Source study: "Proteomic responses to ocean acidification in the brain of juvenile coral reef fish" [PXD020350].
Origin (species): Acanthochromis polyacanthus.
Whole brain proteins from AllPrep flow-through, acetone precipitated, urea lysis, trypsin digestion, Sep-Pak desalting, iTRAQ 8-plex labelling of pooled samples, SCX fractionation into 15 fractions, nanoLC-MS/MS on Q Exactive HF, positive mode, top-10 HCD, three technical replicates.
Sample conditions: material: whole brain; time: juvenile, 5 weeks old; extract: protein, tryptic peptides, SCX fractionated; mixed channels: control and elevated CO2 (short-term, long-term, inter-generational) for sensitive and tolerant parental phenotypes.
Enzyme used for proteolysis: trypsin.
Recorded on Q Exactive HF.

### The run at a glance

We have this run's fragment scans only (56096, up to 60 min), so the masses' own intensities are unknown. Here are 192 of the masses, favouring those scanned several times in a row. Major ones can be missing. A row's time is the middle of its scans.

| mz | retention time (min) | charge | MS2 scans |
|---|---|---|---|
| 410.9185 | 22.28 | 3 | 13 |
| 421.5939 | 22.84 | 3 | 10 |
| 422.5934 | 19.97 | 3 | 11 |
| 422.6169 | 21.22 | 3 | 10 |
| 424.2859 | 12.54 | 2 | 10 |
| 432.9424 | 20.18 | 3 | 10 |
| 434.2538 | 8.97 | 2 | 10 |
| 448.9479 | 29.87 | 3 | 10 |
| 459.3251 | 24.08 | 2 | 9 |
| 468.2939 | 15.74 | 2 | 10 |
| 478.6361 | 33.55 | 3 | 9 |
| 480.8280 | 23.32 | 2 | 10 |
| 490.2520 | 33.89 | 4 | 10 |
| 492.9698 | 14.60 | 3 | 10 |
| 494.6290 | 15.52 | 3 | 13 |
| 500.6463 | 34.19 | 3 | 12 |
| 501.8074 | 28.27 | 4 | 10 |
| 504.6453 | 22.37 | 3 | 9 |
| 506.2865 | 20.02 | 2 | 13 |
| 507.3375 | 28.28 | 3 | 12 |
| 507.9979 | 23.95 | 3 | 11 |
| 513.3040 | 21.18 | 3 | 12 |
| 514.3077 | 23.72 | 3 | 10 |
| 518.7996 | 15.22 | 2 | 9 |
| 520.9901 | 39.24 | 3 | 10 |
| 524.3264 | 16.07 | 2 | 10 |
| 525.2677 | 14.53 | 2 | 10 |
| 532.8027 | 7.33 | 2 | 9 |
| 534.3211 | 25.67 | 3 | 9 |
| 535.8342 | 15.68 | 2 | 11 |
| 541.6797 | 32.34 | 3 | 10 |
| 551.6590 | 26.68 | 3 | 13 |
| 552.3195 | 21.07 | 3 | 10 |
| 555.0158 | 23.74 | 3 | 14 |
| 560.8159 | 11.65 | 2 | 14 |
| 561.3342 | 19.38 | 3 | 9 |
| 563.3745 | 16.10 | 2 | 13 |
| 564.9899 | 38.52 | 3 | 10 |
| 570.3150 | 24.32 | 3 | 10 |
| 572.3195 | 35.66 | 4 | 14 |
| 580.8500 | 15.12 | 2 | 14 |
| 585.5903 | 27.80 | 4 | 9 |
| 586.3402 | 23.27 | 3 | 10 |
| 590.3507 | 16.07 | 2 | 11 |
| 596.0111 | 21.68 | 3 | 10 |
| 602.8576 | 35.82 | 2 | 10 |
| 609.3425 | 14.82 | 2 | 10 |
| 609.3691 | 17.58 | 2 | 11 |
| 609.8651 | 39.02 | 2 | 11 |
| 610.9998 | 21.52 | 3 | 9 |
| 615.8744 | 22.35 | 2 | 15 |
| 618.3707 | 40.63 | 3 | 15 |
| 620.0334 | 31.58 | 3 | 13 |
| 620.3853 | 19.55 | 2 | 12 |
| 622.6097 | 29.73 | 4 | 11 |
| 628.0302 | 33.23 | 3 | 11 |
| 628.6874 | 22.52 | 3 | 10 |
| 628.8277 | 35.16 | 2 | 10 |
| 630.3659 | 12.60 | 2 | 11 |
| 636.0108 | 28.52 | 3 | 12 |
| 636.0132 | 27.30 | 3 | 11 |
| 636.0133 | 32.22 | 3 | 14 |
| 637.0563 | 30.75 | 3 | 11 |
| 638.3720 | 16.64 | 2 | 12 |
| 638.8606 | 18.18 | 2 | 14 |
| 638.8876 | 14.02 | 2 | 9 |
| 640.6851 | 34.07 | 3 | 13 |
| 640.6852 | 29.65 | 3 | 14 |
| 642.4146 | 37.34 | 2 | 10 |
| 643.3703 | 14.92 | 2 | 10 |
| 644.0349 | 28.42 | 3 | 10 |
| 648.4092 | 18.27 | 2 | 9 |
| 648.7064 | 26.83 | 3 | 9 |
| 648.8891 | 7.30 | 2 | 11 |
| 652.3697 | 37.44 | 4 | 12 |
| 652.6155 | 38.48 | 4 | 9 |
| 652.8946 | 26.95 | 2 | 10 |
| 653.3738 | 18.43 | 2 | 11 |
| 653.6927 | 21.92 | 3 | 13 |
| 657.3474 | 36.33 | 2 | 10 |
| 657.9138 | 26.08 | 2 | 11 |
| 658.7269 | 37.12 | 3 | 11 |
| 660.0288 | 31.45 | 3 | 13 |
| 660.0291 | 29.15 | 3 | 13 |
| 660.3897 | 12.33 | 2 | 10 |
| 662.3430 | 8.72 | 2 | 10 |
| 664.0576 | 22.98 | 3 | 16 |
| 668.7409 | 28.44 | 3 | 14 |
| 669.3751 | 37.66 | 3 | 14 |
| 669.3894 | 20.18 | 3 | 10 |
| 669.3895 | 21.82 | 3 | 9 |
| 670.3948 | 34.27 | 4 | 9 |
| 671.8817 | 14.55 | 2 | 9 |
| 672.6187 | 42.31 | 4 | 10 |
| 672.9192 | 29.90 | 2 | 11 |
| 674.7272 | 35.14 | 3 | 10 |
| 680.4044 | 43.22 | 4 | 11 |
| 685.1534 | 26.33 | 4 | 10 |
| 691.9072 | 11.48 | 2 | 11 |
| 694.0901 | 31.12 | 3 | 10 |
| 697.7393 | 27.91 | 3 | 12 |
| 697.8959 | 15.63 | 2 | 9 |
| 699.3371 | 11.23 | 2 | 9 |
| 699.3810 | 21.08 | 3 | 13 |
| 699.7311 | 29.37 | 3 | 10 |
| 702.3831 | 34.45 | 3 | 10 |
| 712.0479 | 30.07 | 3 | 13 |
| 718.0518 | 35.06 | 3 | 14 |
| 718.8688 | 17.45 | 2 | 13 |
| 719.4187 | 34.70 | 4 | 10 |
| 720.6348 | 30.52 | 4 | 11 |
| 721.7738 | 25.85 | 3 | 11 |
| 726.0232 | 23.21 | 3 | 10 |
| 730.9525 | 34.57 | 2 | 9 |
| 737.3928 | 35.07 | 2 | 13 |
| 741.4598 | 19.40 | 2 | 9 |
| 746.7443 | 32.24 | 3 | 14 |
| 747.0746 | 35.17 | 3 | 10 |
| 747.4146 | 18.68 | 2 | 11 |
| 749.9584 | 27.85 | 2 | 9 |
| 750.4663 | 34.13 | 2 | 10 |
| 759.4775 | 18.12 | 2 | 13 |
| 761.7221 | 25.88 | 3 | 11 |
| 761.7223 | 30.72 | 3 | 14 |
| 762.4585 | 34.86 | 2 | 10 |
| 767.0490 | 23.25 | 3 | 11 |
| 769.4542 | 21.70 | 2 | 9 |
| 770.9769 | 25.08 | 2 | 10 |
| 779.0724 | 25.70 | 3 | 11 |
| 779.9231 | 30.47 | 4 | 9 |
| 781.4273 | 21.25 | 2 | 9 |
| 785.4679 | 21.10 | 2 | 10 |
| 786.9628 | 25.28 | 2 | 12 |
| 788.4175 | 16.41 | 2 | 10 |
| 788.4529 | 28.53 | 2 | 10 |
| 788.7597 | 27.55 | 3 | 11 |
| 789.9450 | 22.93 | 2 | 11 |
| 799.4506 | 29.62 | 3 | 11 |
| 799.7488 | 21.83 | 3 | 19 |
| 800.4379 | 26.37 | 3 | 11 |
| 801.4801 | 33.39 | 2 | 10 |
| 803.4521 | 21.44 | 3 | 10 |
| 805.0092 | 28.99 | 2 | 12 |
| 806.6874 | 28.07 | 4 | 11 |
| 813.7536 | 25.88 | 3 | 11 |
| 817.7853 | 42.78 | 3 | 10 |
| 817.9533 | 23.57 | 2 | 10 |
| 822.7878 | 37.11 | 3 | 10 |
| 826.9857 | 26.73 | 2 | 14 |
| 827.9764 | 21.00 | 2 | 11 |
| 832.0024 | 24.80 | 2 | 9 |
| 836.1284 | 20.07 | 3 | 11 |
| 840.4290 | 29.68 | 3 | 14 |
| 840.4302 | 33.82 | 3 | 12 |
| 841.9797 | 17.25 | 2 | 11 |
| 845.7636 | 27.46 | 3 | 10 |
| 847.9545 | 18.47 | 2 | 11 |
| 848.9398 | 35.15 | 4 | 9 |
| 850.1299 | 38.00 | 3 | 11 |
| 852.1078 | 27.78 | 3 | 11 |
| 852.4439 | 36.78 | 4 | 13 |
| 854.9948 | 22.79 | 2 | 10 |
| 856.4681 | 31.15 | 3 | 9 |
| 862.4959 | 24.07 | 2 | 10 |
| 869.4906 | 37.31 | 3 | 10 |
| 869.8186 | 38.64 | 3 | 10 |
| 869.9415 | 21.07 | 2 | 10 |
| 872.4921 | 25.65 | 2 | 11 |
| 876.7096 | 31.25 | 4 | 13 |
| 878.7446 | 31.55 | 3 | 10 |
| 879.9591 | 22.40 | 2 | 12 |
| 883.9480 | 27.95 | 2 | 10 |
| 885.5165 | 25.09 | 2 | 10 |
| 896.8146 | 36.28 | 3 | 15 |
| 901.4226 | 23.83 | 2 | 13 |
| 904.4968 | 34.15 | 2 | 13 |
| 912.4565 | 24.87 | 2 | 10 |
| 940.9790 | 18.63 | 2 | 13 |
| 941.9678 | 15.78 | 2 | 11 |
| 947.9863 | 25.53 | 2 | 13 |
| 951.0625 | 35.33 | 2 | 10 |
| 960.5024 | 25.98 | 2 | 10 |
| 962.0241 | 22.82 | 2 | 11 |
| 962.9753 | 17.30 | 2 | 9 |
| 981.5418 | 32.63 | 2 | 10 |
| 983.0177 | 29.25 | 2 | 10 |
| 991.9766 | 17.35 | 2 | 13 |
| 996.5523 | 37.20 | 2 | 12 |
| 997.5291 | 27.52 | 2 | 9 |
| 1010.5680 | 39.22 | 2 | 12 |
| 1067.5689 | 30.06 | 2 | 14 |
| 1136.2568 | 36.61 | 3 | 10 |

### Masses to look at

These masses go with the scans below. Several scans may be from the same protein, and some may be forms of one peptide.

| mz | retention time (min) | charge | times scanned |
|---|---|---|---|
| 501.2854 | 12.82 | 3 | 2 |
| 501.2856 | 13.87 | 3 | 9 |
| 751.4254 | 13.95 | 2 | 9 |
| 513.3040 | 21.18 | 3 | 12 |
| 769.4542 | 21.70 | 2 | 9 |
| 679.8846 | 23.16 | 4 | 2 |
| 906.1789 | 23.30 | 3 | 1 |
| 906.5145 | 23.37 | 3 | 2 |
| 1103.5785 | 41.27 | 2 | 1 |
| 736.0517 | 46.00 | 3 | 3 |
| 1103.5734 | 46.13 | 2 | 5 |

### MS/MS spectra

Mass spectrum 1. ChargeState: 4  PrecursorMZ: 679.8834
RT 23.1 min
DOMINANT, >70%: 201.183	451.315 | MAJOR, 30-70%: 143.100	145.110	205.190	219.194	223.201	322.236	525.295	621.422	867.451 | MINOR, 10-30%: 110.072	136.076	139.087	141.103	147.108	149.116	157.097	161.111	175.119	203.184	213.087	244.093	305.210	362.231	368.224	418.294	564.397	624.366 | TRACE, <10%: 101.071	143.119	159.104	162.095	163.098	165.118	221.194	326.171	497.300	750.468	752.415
Assignments: [(451.315, "y1 +K(itraq8)"), (564.397, "y2 +L"), (621.422, "y3 +G"), (750.468, "y4 +E"), (362.231, "b1 +(itraq8)-G"), (525.295, "b2 +Y"), (624.366, "b3 +V"), (752.415, "b4 +Q"), (867.451, "b5 +D"), (497.300, "a2"), (326.171, "int PDL"), (101.071, "imm. Q"), (136.076, "imm. Y"), (305.210, "tag ion")]
Proposed sequence: (itraq8)-GYVQDPSK(itraq8)GTPDLEGLK(itraq8) (confident, 99%)

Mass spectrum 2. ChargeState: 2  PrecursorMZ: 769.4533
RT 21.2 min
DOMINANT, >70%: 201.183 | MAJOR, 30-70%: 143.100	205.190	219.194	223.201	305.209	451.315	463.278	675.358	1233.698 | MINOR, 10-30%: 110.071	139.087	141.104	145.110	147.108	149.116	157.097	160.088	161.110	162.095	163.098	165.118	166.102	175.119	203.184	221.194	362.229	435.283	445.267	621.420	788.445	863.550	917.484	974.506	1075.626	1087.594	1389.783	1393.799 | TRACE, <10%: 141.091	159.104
Against scan 1, the neutral mass is about 1178.61 Da lighter. The peaks in common include scan 1's b1, y1 and y3.
Assignments: [(451.315, "y1 +K(itraq8)"), (621.420, "y3 +GL"), (863.550, "y5 +LE"), (1075.626, "y7 +PD"), (362.229, "b1 +(itraq8)-G"), (463.278, "b2 +T"), (675.358, "b4 +PD"), (788.445, "b5 +L"), (917.484, "b6 +E"), (974.506, "b7 +G"), (1087.594, "b8 +L"), (445.267, "b2-H2O"), (435.283, "a2"), (305.209, "tag ion")]
Proposed sequence: (itraq8)-GTPDLEGLK(itraq8) (confident, 99%)

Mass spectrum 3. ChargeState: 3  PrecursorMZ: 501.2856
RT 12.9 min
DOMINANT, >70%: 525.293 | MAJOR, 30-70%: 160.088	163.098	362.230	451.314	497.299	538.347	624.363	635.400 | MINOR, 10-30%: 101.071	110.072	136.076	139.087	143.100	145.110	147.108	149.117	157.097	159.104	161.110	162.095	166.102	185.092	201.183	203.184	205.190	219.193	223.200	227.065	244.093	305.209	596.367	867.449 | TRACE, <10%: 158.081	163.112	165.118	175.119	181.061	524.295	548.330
Against scan 1, the neutral mass is about 1214.67 Da lighter. The peaks in common include scan 1's b1, b2, b3, b5 and y1.
Assignments: [(451.314, "y1 +K(itraq8)"), (538.347, "y2 +S"), (635.400, "y3 +P"), (362.230, "b1 +(itraq8)-G"), (525.293, "b2 +Y"), (624.363, "b3 +V"), (867.449, "b5 +QD"), (497.299, "a2"), (596.367, "a3"), (157.097, "int PS-CO"), (185.092, "int PS"), (244.093, "int QD"), (101.071, "imm. Q"), (136.076, "imm. Y"), (305.209, "tag ion")]
Proposed sequence: (itraq8)-GYVQDPSK(itraq8) (confident, 99%)

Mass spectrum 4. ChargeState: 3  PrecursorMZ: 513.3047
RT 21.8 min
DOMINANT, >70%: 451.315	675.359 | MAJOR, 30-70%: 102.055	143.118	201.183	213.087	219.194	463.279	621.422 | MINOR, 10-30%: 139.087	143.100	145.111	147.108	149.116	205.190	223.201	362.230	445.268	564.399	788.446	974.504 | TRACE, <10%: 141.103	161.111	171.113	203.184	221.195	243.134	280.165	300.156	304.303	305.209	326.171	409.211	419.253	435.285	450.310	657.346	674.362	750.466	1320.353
The same neutral mass as scan 2, at another charge. Recurring here: that scan's b1, b2, b4, b5, b7, y1 and y3.
Assignments: [(451.315, "y1 +K(itraq8)"), (564.399, "y2 +L"), (621.422, "y3 +G"), (750.466, "y4 +E"), (362.230, "b1 +(itraq8)-G"), (463.279, "b2 +T"), (675.359, "b4 +PD"), (788.446, "b5 +L"), (974.504, "b7 +EG"), (445.268, "b2-H2O"), (657.346, "b4-H2O"), (435.285, "a2"), (143.118, "int GL-CO"), (171.113, "int GL"), (213.087, "int PD"), (243.134, "int LE"), (300.156, "int LEG"), (326.171, "int PDL"), (102.055, "imm. E"), (305.209, "tag ion")]
Proposed sequence: (itraq8)-GTPDLEGLK(itraq8) (confident, 99%)

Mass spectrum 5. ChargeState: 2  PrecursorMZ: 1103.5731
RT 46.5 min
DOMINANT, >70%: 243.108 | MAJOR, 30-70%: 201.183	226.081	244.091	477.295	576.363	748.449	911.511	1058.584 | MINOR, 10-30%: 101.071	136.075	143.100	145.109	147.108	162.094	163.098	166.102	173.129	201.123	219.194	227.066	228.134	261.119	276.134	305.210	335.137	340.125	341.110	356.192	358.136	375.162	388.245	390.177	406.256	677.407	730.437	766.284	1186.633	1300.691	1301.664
Assignments: [(261.119, "y2 +QN"), (375.162, "y3 +N"), (406.256, "b1 +(itraq8)-T"), (477.295, "b2 +A"), (576.363, "b3 +V"), (677.407, "b4 +T"), (748.449, "b5 +A"), (911.511, "b6 +Y"), (1058.584, "b7 +F"), (1186.633, "b8 +Q"), (1300.691, "b9 +N"), (243.108, "y2-H2O"), (244.091, "y2-NH3"), (358.136, "y3-NH3"), (730.437, "b5-H2O"), (173.129, "int VT-CO"), (201.123, "int VT"), (228.134, "int NL"), (276.134, "int FQ"), (356.192, "int QNL"), (390.177, "int FQN"), (101.071, "imm. Q"), (136.075, "imm. Y"), (305.210, "tag ion")]
Proposed sequence: (itraq8)-TAVTAYFQNLFASLNQN (confident, 99%)

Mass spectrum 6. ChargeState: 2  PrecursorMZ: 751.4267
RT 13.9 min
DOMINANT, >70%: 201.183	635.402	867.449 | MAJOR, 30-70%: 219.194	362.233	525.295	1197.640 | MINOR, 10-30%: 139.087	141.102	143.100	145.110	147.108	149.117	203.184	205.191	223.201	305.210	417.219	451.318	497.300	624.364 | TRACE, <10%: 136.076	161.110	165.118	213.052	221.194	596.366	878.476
The same neutral mass as scan 3, in a different charge state. Recurring here: scan 3's b1, b2, b3, b5, y1 and y3.
Assignments: [(451.318, "y1 +K(itraq8)"), (635.402, "y3 +PS"), (362.233, "b1 +(itraq8)-G"), (525.295, "b2 +Y"), (624.364, "b3 +V"), (867.449, "b5 +QD"), (497.300, "a2"), (596.366, "a3"), (136.076, "imm. Y"), (305.210, "tag ion")]
Proposed sequence: (itraq8)-GYVQDPSK(itraq8) (confident, 99%)

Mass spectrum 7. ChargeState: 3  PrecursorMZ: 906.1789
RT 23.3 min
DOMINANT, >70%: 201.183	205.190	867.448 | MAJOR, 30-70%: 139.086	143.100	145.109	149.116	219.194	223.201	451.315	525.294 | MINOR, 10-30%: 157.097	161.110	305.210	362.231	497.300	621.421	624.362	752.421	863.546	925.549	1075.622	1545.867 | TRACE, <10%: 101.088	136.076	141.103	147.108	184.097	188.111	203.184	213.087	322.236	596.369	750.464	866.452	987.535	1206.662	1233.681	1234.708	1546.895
Same neutral mass as scan 1, at another charge and at about the same time. The peaks in common include scan 1's b1, b2, b3, b4, b5, y1, y3 and y4.
Assignments: [(451.315, "y1 +K(itraq8)"), (621.421, "y3 +GL"), (750.464, "y4 +E"), (863.546, "y5 +L"), (1075.622, "y7 +PD"), (925.549, "y12++"), (362.231, "b1 +(itraq8)-G"), (525.294, "b2 +Y"), (624.362, "b3 +V"), (752.421, "b4 +Q"), (867.448, "b5 +D"), (497.300, "a2"), (596.369, "a3"), (136.076, "imm. Y"), (305.210, "tag ion")]
Proposed sequence: (itraq8)-GYVQDPSK(itraq8)GTPDLEGLK(itraq8) (confident, 99%)

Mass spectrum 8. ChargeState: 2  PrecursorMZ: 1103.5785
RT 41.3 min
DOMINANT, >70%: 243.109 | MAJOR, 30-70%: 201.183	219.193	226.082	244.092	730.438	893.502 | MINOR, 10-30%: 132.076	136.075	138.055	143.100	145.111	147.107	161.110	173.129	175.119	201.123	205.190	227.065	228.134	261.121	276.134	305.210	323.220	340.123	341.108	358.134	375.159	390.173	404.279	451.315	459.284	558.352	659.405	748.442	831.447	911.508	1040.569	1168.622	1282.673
The same precursor as scan 5, but 5 min earlier. Recurring here: scan 5's b5, b6, y2 and y3.
Assignments: [(261.121, "y2 +QN"), (375.159, "y3 +N"), (748.442, "b5"), (911.508, "b6 +Y"), (243.109, "y2-H2O"), (244.092, "y2-NH3"), (358.134, "y3-NH3"), (459.284, "b2-H2O"), (558.352, "b3-H2O"), (659.405, "b4-H2O"), (730.438, "b5-H2O"), (893.502, "b6-H2O"), (1040.569, "b7-H2O"), (1168.622, "b8-H2O"), (1282.673, "b9-H2O"), (136.075, "imm. Y"), (305.210, "tag ion")]
Proposed sequence: (itraq8)-TAVTAYFQNLFASLNQN (probable, 90%)

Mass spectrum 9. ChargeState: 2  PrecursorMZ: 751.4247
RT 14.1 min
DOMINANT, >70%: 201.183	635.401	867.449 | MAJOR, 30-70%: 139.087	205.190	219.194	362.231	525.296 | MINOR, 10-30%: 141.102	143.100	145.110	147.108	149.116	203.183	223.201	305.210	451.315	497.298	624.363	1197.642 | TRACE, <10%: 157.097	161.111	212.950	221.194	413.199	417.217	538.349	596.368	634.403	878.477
The same neutral mass as scan 3, in a different charge state. The peaks in common include scan 3's b1, b2, b3, b5, y1, y2 and y3.
Assignments: [(451.315, "y1 +K(itraq8)"), (538.349, "y2 +S"), (635.401, "y3 +P"), (878.477, "y5 +QD"), (362.231, "b1 +(itraq8)-G"), (525.296, "b2 +Y"), (624.363, "b3 +V"), (867.449, "b5 +QD"), (497.298, "a2"), (596.368, "a3"), (305.210, "tag ion")]
Proposed sequence: (itraq8)-GYVQDPSK(itraq8) (confident, 99%)

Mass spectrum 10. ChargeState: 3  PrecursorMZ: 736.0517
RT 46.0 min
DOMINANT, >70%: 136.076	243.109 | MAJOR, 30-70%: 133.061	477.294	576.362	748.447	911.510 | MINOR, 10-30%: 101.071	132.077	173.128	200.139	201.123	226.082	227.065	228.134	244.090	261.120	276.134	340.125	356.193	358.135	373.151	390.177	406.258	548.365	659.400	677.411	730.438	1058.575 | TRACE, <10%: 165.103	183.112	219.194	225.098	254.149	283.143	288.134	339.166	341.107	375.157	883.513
Same neutral mass as scan 5, in a different charge state. The peaks in common include scan 5's b2, b3, b4, b5, b6, b7, y2 and y3.
Assignments: [(133.061, "y1 +N"), (261.120, "y2 +Q"), (375.157, "y3 +N"), (406.258, "b1 +(itraq8)-T"), (477.294, "b2 +A"), (576.362, "b3 +V"), (677.411, "b4 +T"), (748.447, "b5 +A"), (911.510, "b6 +Y"), (1058.575, "b7 +F"), (243.109, "y2-H2O"), (244.090, "y2-NH3"), (358.135, "y3-NH3"), (659.400, "b4-H2O"), (730.438, "b5-H2O"), (548.365, "a3"), (883.513, "a6"), (173.128, "int VT-CO"), (183.112, "int VT-H2O"), (200.139, "int NL-CO"), (201.123, "int VT"), (228.134, "int NL"), (276.134, "int FQ"), (356.193, "int QNL"), (390.177, "int FQN"), (101.071, "imm. Q"), (136.076, "imm. Y")]
Proposed sequence: (itraq8)-TAVTAYFQNLFASLNQN (confident, 99%)

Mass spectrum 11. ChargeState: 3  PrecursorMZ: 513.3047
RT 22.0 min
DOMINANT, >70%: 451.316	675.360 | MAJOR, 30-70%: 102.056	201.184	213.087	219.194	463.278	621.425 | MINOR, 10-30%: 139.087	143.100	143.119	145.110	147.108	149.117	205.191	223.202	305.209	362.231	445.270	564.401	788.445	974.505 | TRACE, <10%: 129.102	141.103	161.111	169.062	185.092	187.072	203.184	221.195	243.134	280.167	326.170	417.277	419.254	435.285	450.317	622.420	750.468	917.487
The same precursor as scan 4 and at about the same time. Shared peaks include scan 4's b2, b4, b5, b7, y1, y2, y3 and y4.
Assignments: [(451.316, "y1 +K(itraq8)"), (564.401, "y2 +L"), (621.425, "y3 +G"), (750.468, "y4 +E"), (362.231, "b1 +(itraq8)-G"), (463.278, "b2 +T"), (675.360, "b4 +PD"), (788.445, "b5 +L"), (917.487, "b6 +E"), (974.505, "b7 +G"), (445.270, "b2-H2O"), (435.285, "a2"), (169.062, "int EG-H2O"), (185.092, "int PD-CO"), (187.072, "int EG"), (213.087, "int PD"), (243.134, "int LE"), (326.170, "int PDL"), (102.056, "imm. E"), (305.209, "tag ion")]
Proposed sequence: (itraq8)-GTPDLEGLK(itraq8) (confident, 99%)

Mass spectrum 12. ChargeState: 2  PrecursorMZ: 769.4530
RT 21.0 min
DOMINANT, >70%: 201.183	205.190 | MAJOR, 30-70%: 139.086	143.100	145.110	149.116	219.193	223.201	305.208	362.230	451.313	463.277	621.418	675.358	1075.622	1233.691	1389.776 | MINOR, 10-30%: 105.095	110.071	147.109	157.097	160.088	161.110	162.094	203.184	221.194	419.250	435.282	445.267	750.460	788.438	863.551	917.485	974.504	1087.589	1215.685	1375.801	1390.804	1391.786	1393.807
The same precursor as scan 2 and at about the same time. Shared peaks include that scan's b5, b6, b7, b8, y1, y3, y5 and y7.
Assignments: [(451.313, "y1 +K(itraq8)"), (621.418, "y3 +GL"), (750.460, "y4 +E"), (863.551, "y5 +L"), (1075.622, "y7 +PD"), (362.230, "b1 +(itraq8)-G"), (463.277, "b2 +T"), (675.358, "b4 +PD"), (788.438, "b5 +L"), (917.485, "b6 +E"), (974.504, "b7 +G"), (1087.589, "b8 +L"), (445.267, "b2-H2O"), (435.282, "a2"), (305.208, "tag ion")]
Proposed sequence: (itraq8)-GTPDLEGLK(itraq8) (confident, 99%)

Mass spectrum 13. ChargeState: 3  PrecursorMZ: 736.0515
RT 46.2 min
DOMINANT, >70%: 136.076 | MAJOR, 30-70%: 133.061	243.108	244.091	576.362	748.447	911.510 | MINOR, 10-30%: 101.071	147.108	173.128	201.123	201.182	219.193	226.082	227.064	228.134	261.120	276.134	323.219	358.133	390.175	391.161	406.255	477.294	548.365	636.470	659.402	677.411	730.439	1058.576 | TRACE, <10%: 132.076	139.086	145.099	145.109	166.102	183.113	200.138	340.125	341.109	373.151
Same precursor as scan 10 and at about the same time. The peaks in common include that scan's b2, b3, b4, b5, b6, b7, y1 and y2.
Assignments: [(133.061, "y1 +N"), (261.120, "y2 +Q"), (406.255, "b1 +(itraq8)-T"), (477.294, "b2 +A"), (576.362, "b3 +V"), (677.411, "b4 +T"), (748.447, "b5 +A"), (911.510, "b6 +Y"), (1058.576, "b7 +F"), (243.108, "y2-H2O"), (244.091, "y2-NH3"), (358.133, "y3-NH3"), (659.402, "b4-H2O"), (730.439, "b5-H2O"), (548.365, "a3"), (173.128, "int VT-CO"), (183.113, "int VT-H2O"), (200.138, "int NL-CO"), (201.123, "int VT"), (228.134, "int NL"), (276.134, "int FQ"), (390.175, "int FQN"), (101.071, "imm. Q"), (136.076, "imm. Y")]
Proposed sequence: (itraq8)-TAVTAYFQNLFASLNQN (confident, 99%)

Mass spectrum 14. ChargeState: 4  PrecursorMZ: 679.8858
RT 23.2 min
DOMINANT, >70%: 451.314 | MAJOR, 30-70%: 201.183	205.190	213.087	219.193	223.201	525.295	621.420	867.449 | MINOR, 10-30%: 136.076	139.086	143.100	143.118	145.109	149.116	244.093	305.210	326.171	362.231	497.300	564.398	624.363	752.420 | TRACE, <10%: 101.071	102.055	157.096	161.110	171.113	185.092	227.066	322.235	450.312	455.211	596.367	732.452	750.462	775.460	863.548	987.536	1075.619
The same neutral mass as scan 7, at another charge and at about the same time. The peaks in common include that scan's b3, b4, b5, y1, y3, y4, y5 and y7.
Assignments: [(451.314, "y1 +K(itraq8)"), (564.398, "y2 +L"), (621.420, "y3 +G"), (750.462, "y4 +E"), (863.548, "y5 +L"), (1075.619, "y7 +PD"), (362.231, "b1 +(itraq8)-G"), (525.295, "b2 +Y"), (624.363, "b3 +V"), (752.420, "b4 +Q"), (867.449, "b5 +D"), (732.452, "y4-H2O"), (497.300, "a2"), (596.367, "a3"), (143.118, "int GL-CO"), (157.096, "int PS-CO"), (171.113, "int GL"), (185.092, "int PS"), (213.087, "int DP"), (244.093, "int QD"), (326.171, "int PDL"), (455.211, "int PDLE"), (775.460, "int PSK(itraq8)GT"), (101.071, "imm. Q"), (102.055, "imm. E"), (136.076, "imm. Y"), (305.210, "tag ion")]
Proposed sequence: (itraq8)-GYVQDPSK(itraq8)GTPDLEGLK(itraq8) (confident, 99%)

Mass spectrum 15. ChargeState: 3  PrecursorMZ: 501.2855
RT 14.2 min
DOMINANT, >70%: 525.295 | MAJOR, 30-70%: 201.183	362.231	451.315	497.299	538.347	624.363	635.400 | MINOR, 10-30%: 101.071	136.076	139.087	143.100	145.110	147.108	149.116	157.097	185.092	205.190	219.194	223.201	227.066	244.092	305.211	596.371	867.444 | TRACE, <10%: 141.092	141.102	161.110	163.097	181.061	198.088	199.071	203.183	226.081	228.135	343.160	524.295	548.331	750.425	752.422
The same neutral mass as scan 9, at another charge and at about the same time. Recurring here: scan 9's b1, b2, b3, b5, y1, y2 and y3.
Assignments: [(451.315, "y1 +K(itraq8)"), (538.347, "y2 +S"), (635.400, "y3 +P"), (750.425, "y4 +D"), (362.231, "b1 +(itraq8)-G"), (525.295, "b2 +Y"), (624.363, "b3 +V"), (752.422, "b4 +Q"), (867.444, "b5 +D"), (497.299, "a2"), (596.371, "a3"), (157.097, "int PS-CO"), (185.092, "int PS"), (228.135, "int VQ"), (244.092, "int QD"), (343.160, "int VQD"), (101.071, "imm. Q"), (136.076, "imm. Y"), (305.211, "tag ion")]
Proposed sequence: (itraq8)-GYVQDPSK(itraq8) (confident, 99%)

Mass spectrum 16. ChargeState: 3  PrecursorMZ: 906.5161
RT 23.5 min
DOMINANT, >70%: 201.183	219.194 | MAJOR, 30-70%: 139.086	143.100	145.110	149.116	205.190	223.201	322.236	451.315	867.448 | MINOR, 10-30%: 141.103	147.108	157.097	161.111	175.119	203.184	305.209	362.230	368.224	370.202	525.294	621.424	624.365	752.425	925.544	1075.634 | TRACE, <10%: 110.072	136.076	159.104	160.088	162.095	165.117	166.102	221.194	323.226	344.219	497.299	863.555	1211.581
Assignments: [(451.315, "y1 +K(itraq8)"), (621.424, "y3 +GL"), (863.555, "y5 +LE"), (1075.634, "y7 +PD"), (925.544, "y12++"), (362.230, "b1 +(itraq8)-G"), (525.294, "b2 +Y"), (624.365, "b3 +V"), (752.425, "b4 +Q"), (867.448, "b5 +D"), (497.299, "a2"), (136.076, "imm. Y")]
Proposed sequence: (itraq8)-GYVQDPSK(itraq8)GTPDLEGLK(itraq8) as its M+1 isotope (confident, 99%)

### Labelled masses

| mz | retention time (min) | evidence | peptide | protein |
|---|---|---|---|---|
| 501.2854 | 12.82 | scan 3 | (itraq8)-GYVQDPSK(itraq8) | Apolipoprotein A-I-1-like (A0A3Q1F658) |
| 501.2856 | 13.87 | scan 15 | (itraq8)-GYVQDPSK(itraq8) | Apolipoprotein A-I-1-like (A0A3Q1F658) |
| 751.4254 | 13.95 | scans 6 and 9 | (itraq8)-GYVQDPSK(itraq8) | Apolipoprotein A-I-1-like (A0A3Q1F658) |
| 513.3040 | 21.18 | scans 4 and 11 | (itraq8)-GTPDLEGLK(itraq8) | Apolipoprotein A-I-1-like (A0A3Q1F658) |
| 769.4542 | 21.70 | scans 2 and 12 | (itraq8)-GTPDLEGLK(itraq8) | Apolipoprotein A-I-1-like (A0A3Q1F658) |
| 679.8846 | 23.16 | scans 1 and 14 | (itraq8)-GYVQDPSK(itraq8)GTPDLEGLK(itraq8) | Apolipoprotein A-I-1-like (A0A3Q1F658) |
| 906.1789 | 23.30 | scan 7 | (itraq8)-GYVQDPSK(itraq8)GTPDLEGLK(itraq8) | Apolipoprotein A-I-1-like (A0A3Q1F658) |
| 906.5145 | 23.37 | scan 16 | (itraq8)-GYVQDPSK(itraq8)GTPDLEGLK(itraq8) as its M+1 isotope | Apolipoprotein A-I-1-like (A0A3Q1F658) |
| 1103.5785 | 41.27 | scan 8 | (itraq8)-TAVTAYFQNLFASLNQN | Apolipoprotein A-I-1-like (A0A3Q1F658) |
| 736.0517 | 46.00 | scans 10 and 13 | (itraq8)-TAVTAYFQNLFASLNQN | Apolipoprotein A-I-1-like (A0A3Q1F658) |
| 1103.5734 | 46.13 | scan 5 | (itraq8)-TAVTAYFQNLFASLNQN | Apolipoprotein A-I-1-like (A0A3Q1F658) |

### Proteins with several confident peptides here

- Scans 1, 2, 3, 4, 5, 6, 7, 8, 9, 10, 11, 12, 13, 14, 15 and 16: 4 peptides of Apolipoprotein A-I-1-like (A0A3Q1F658). These scans cover residues 201-234 of its 234 residues.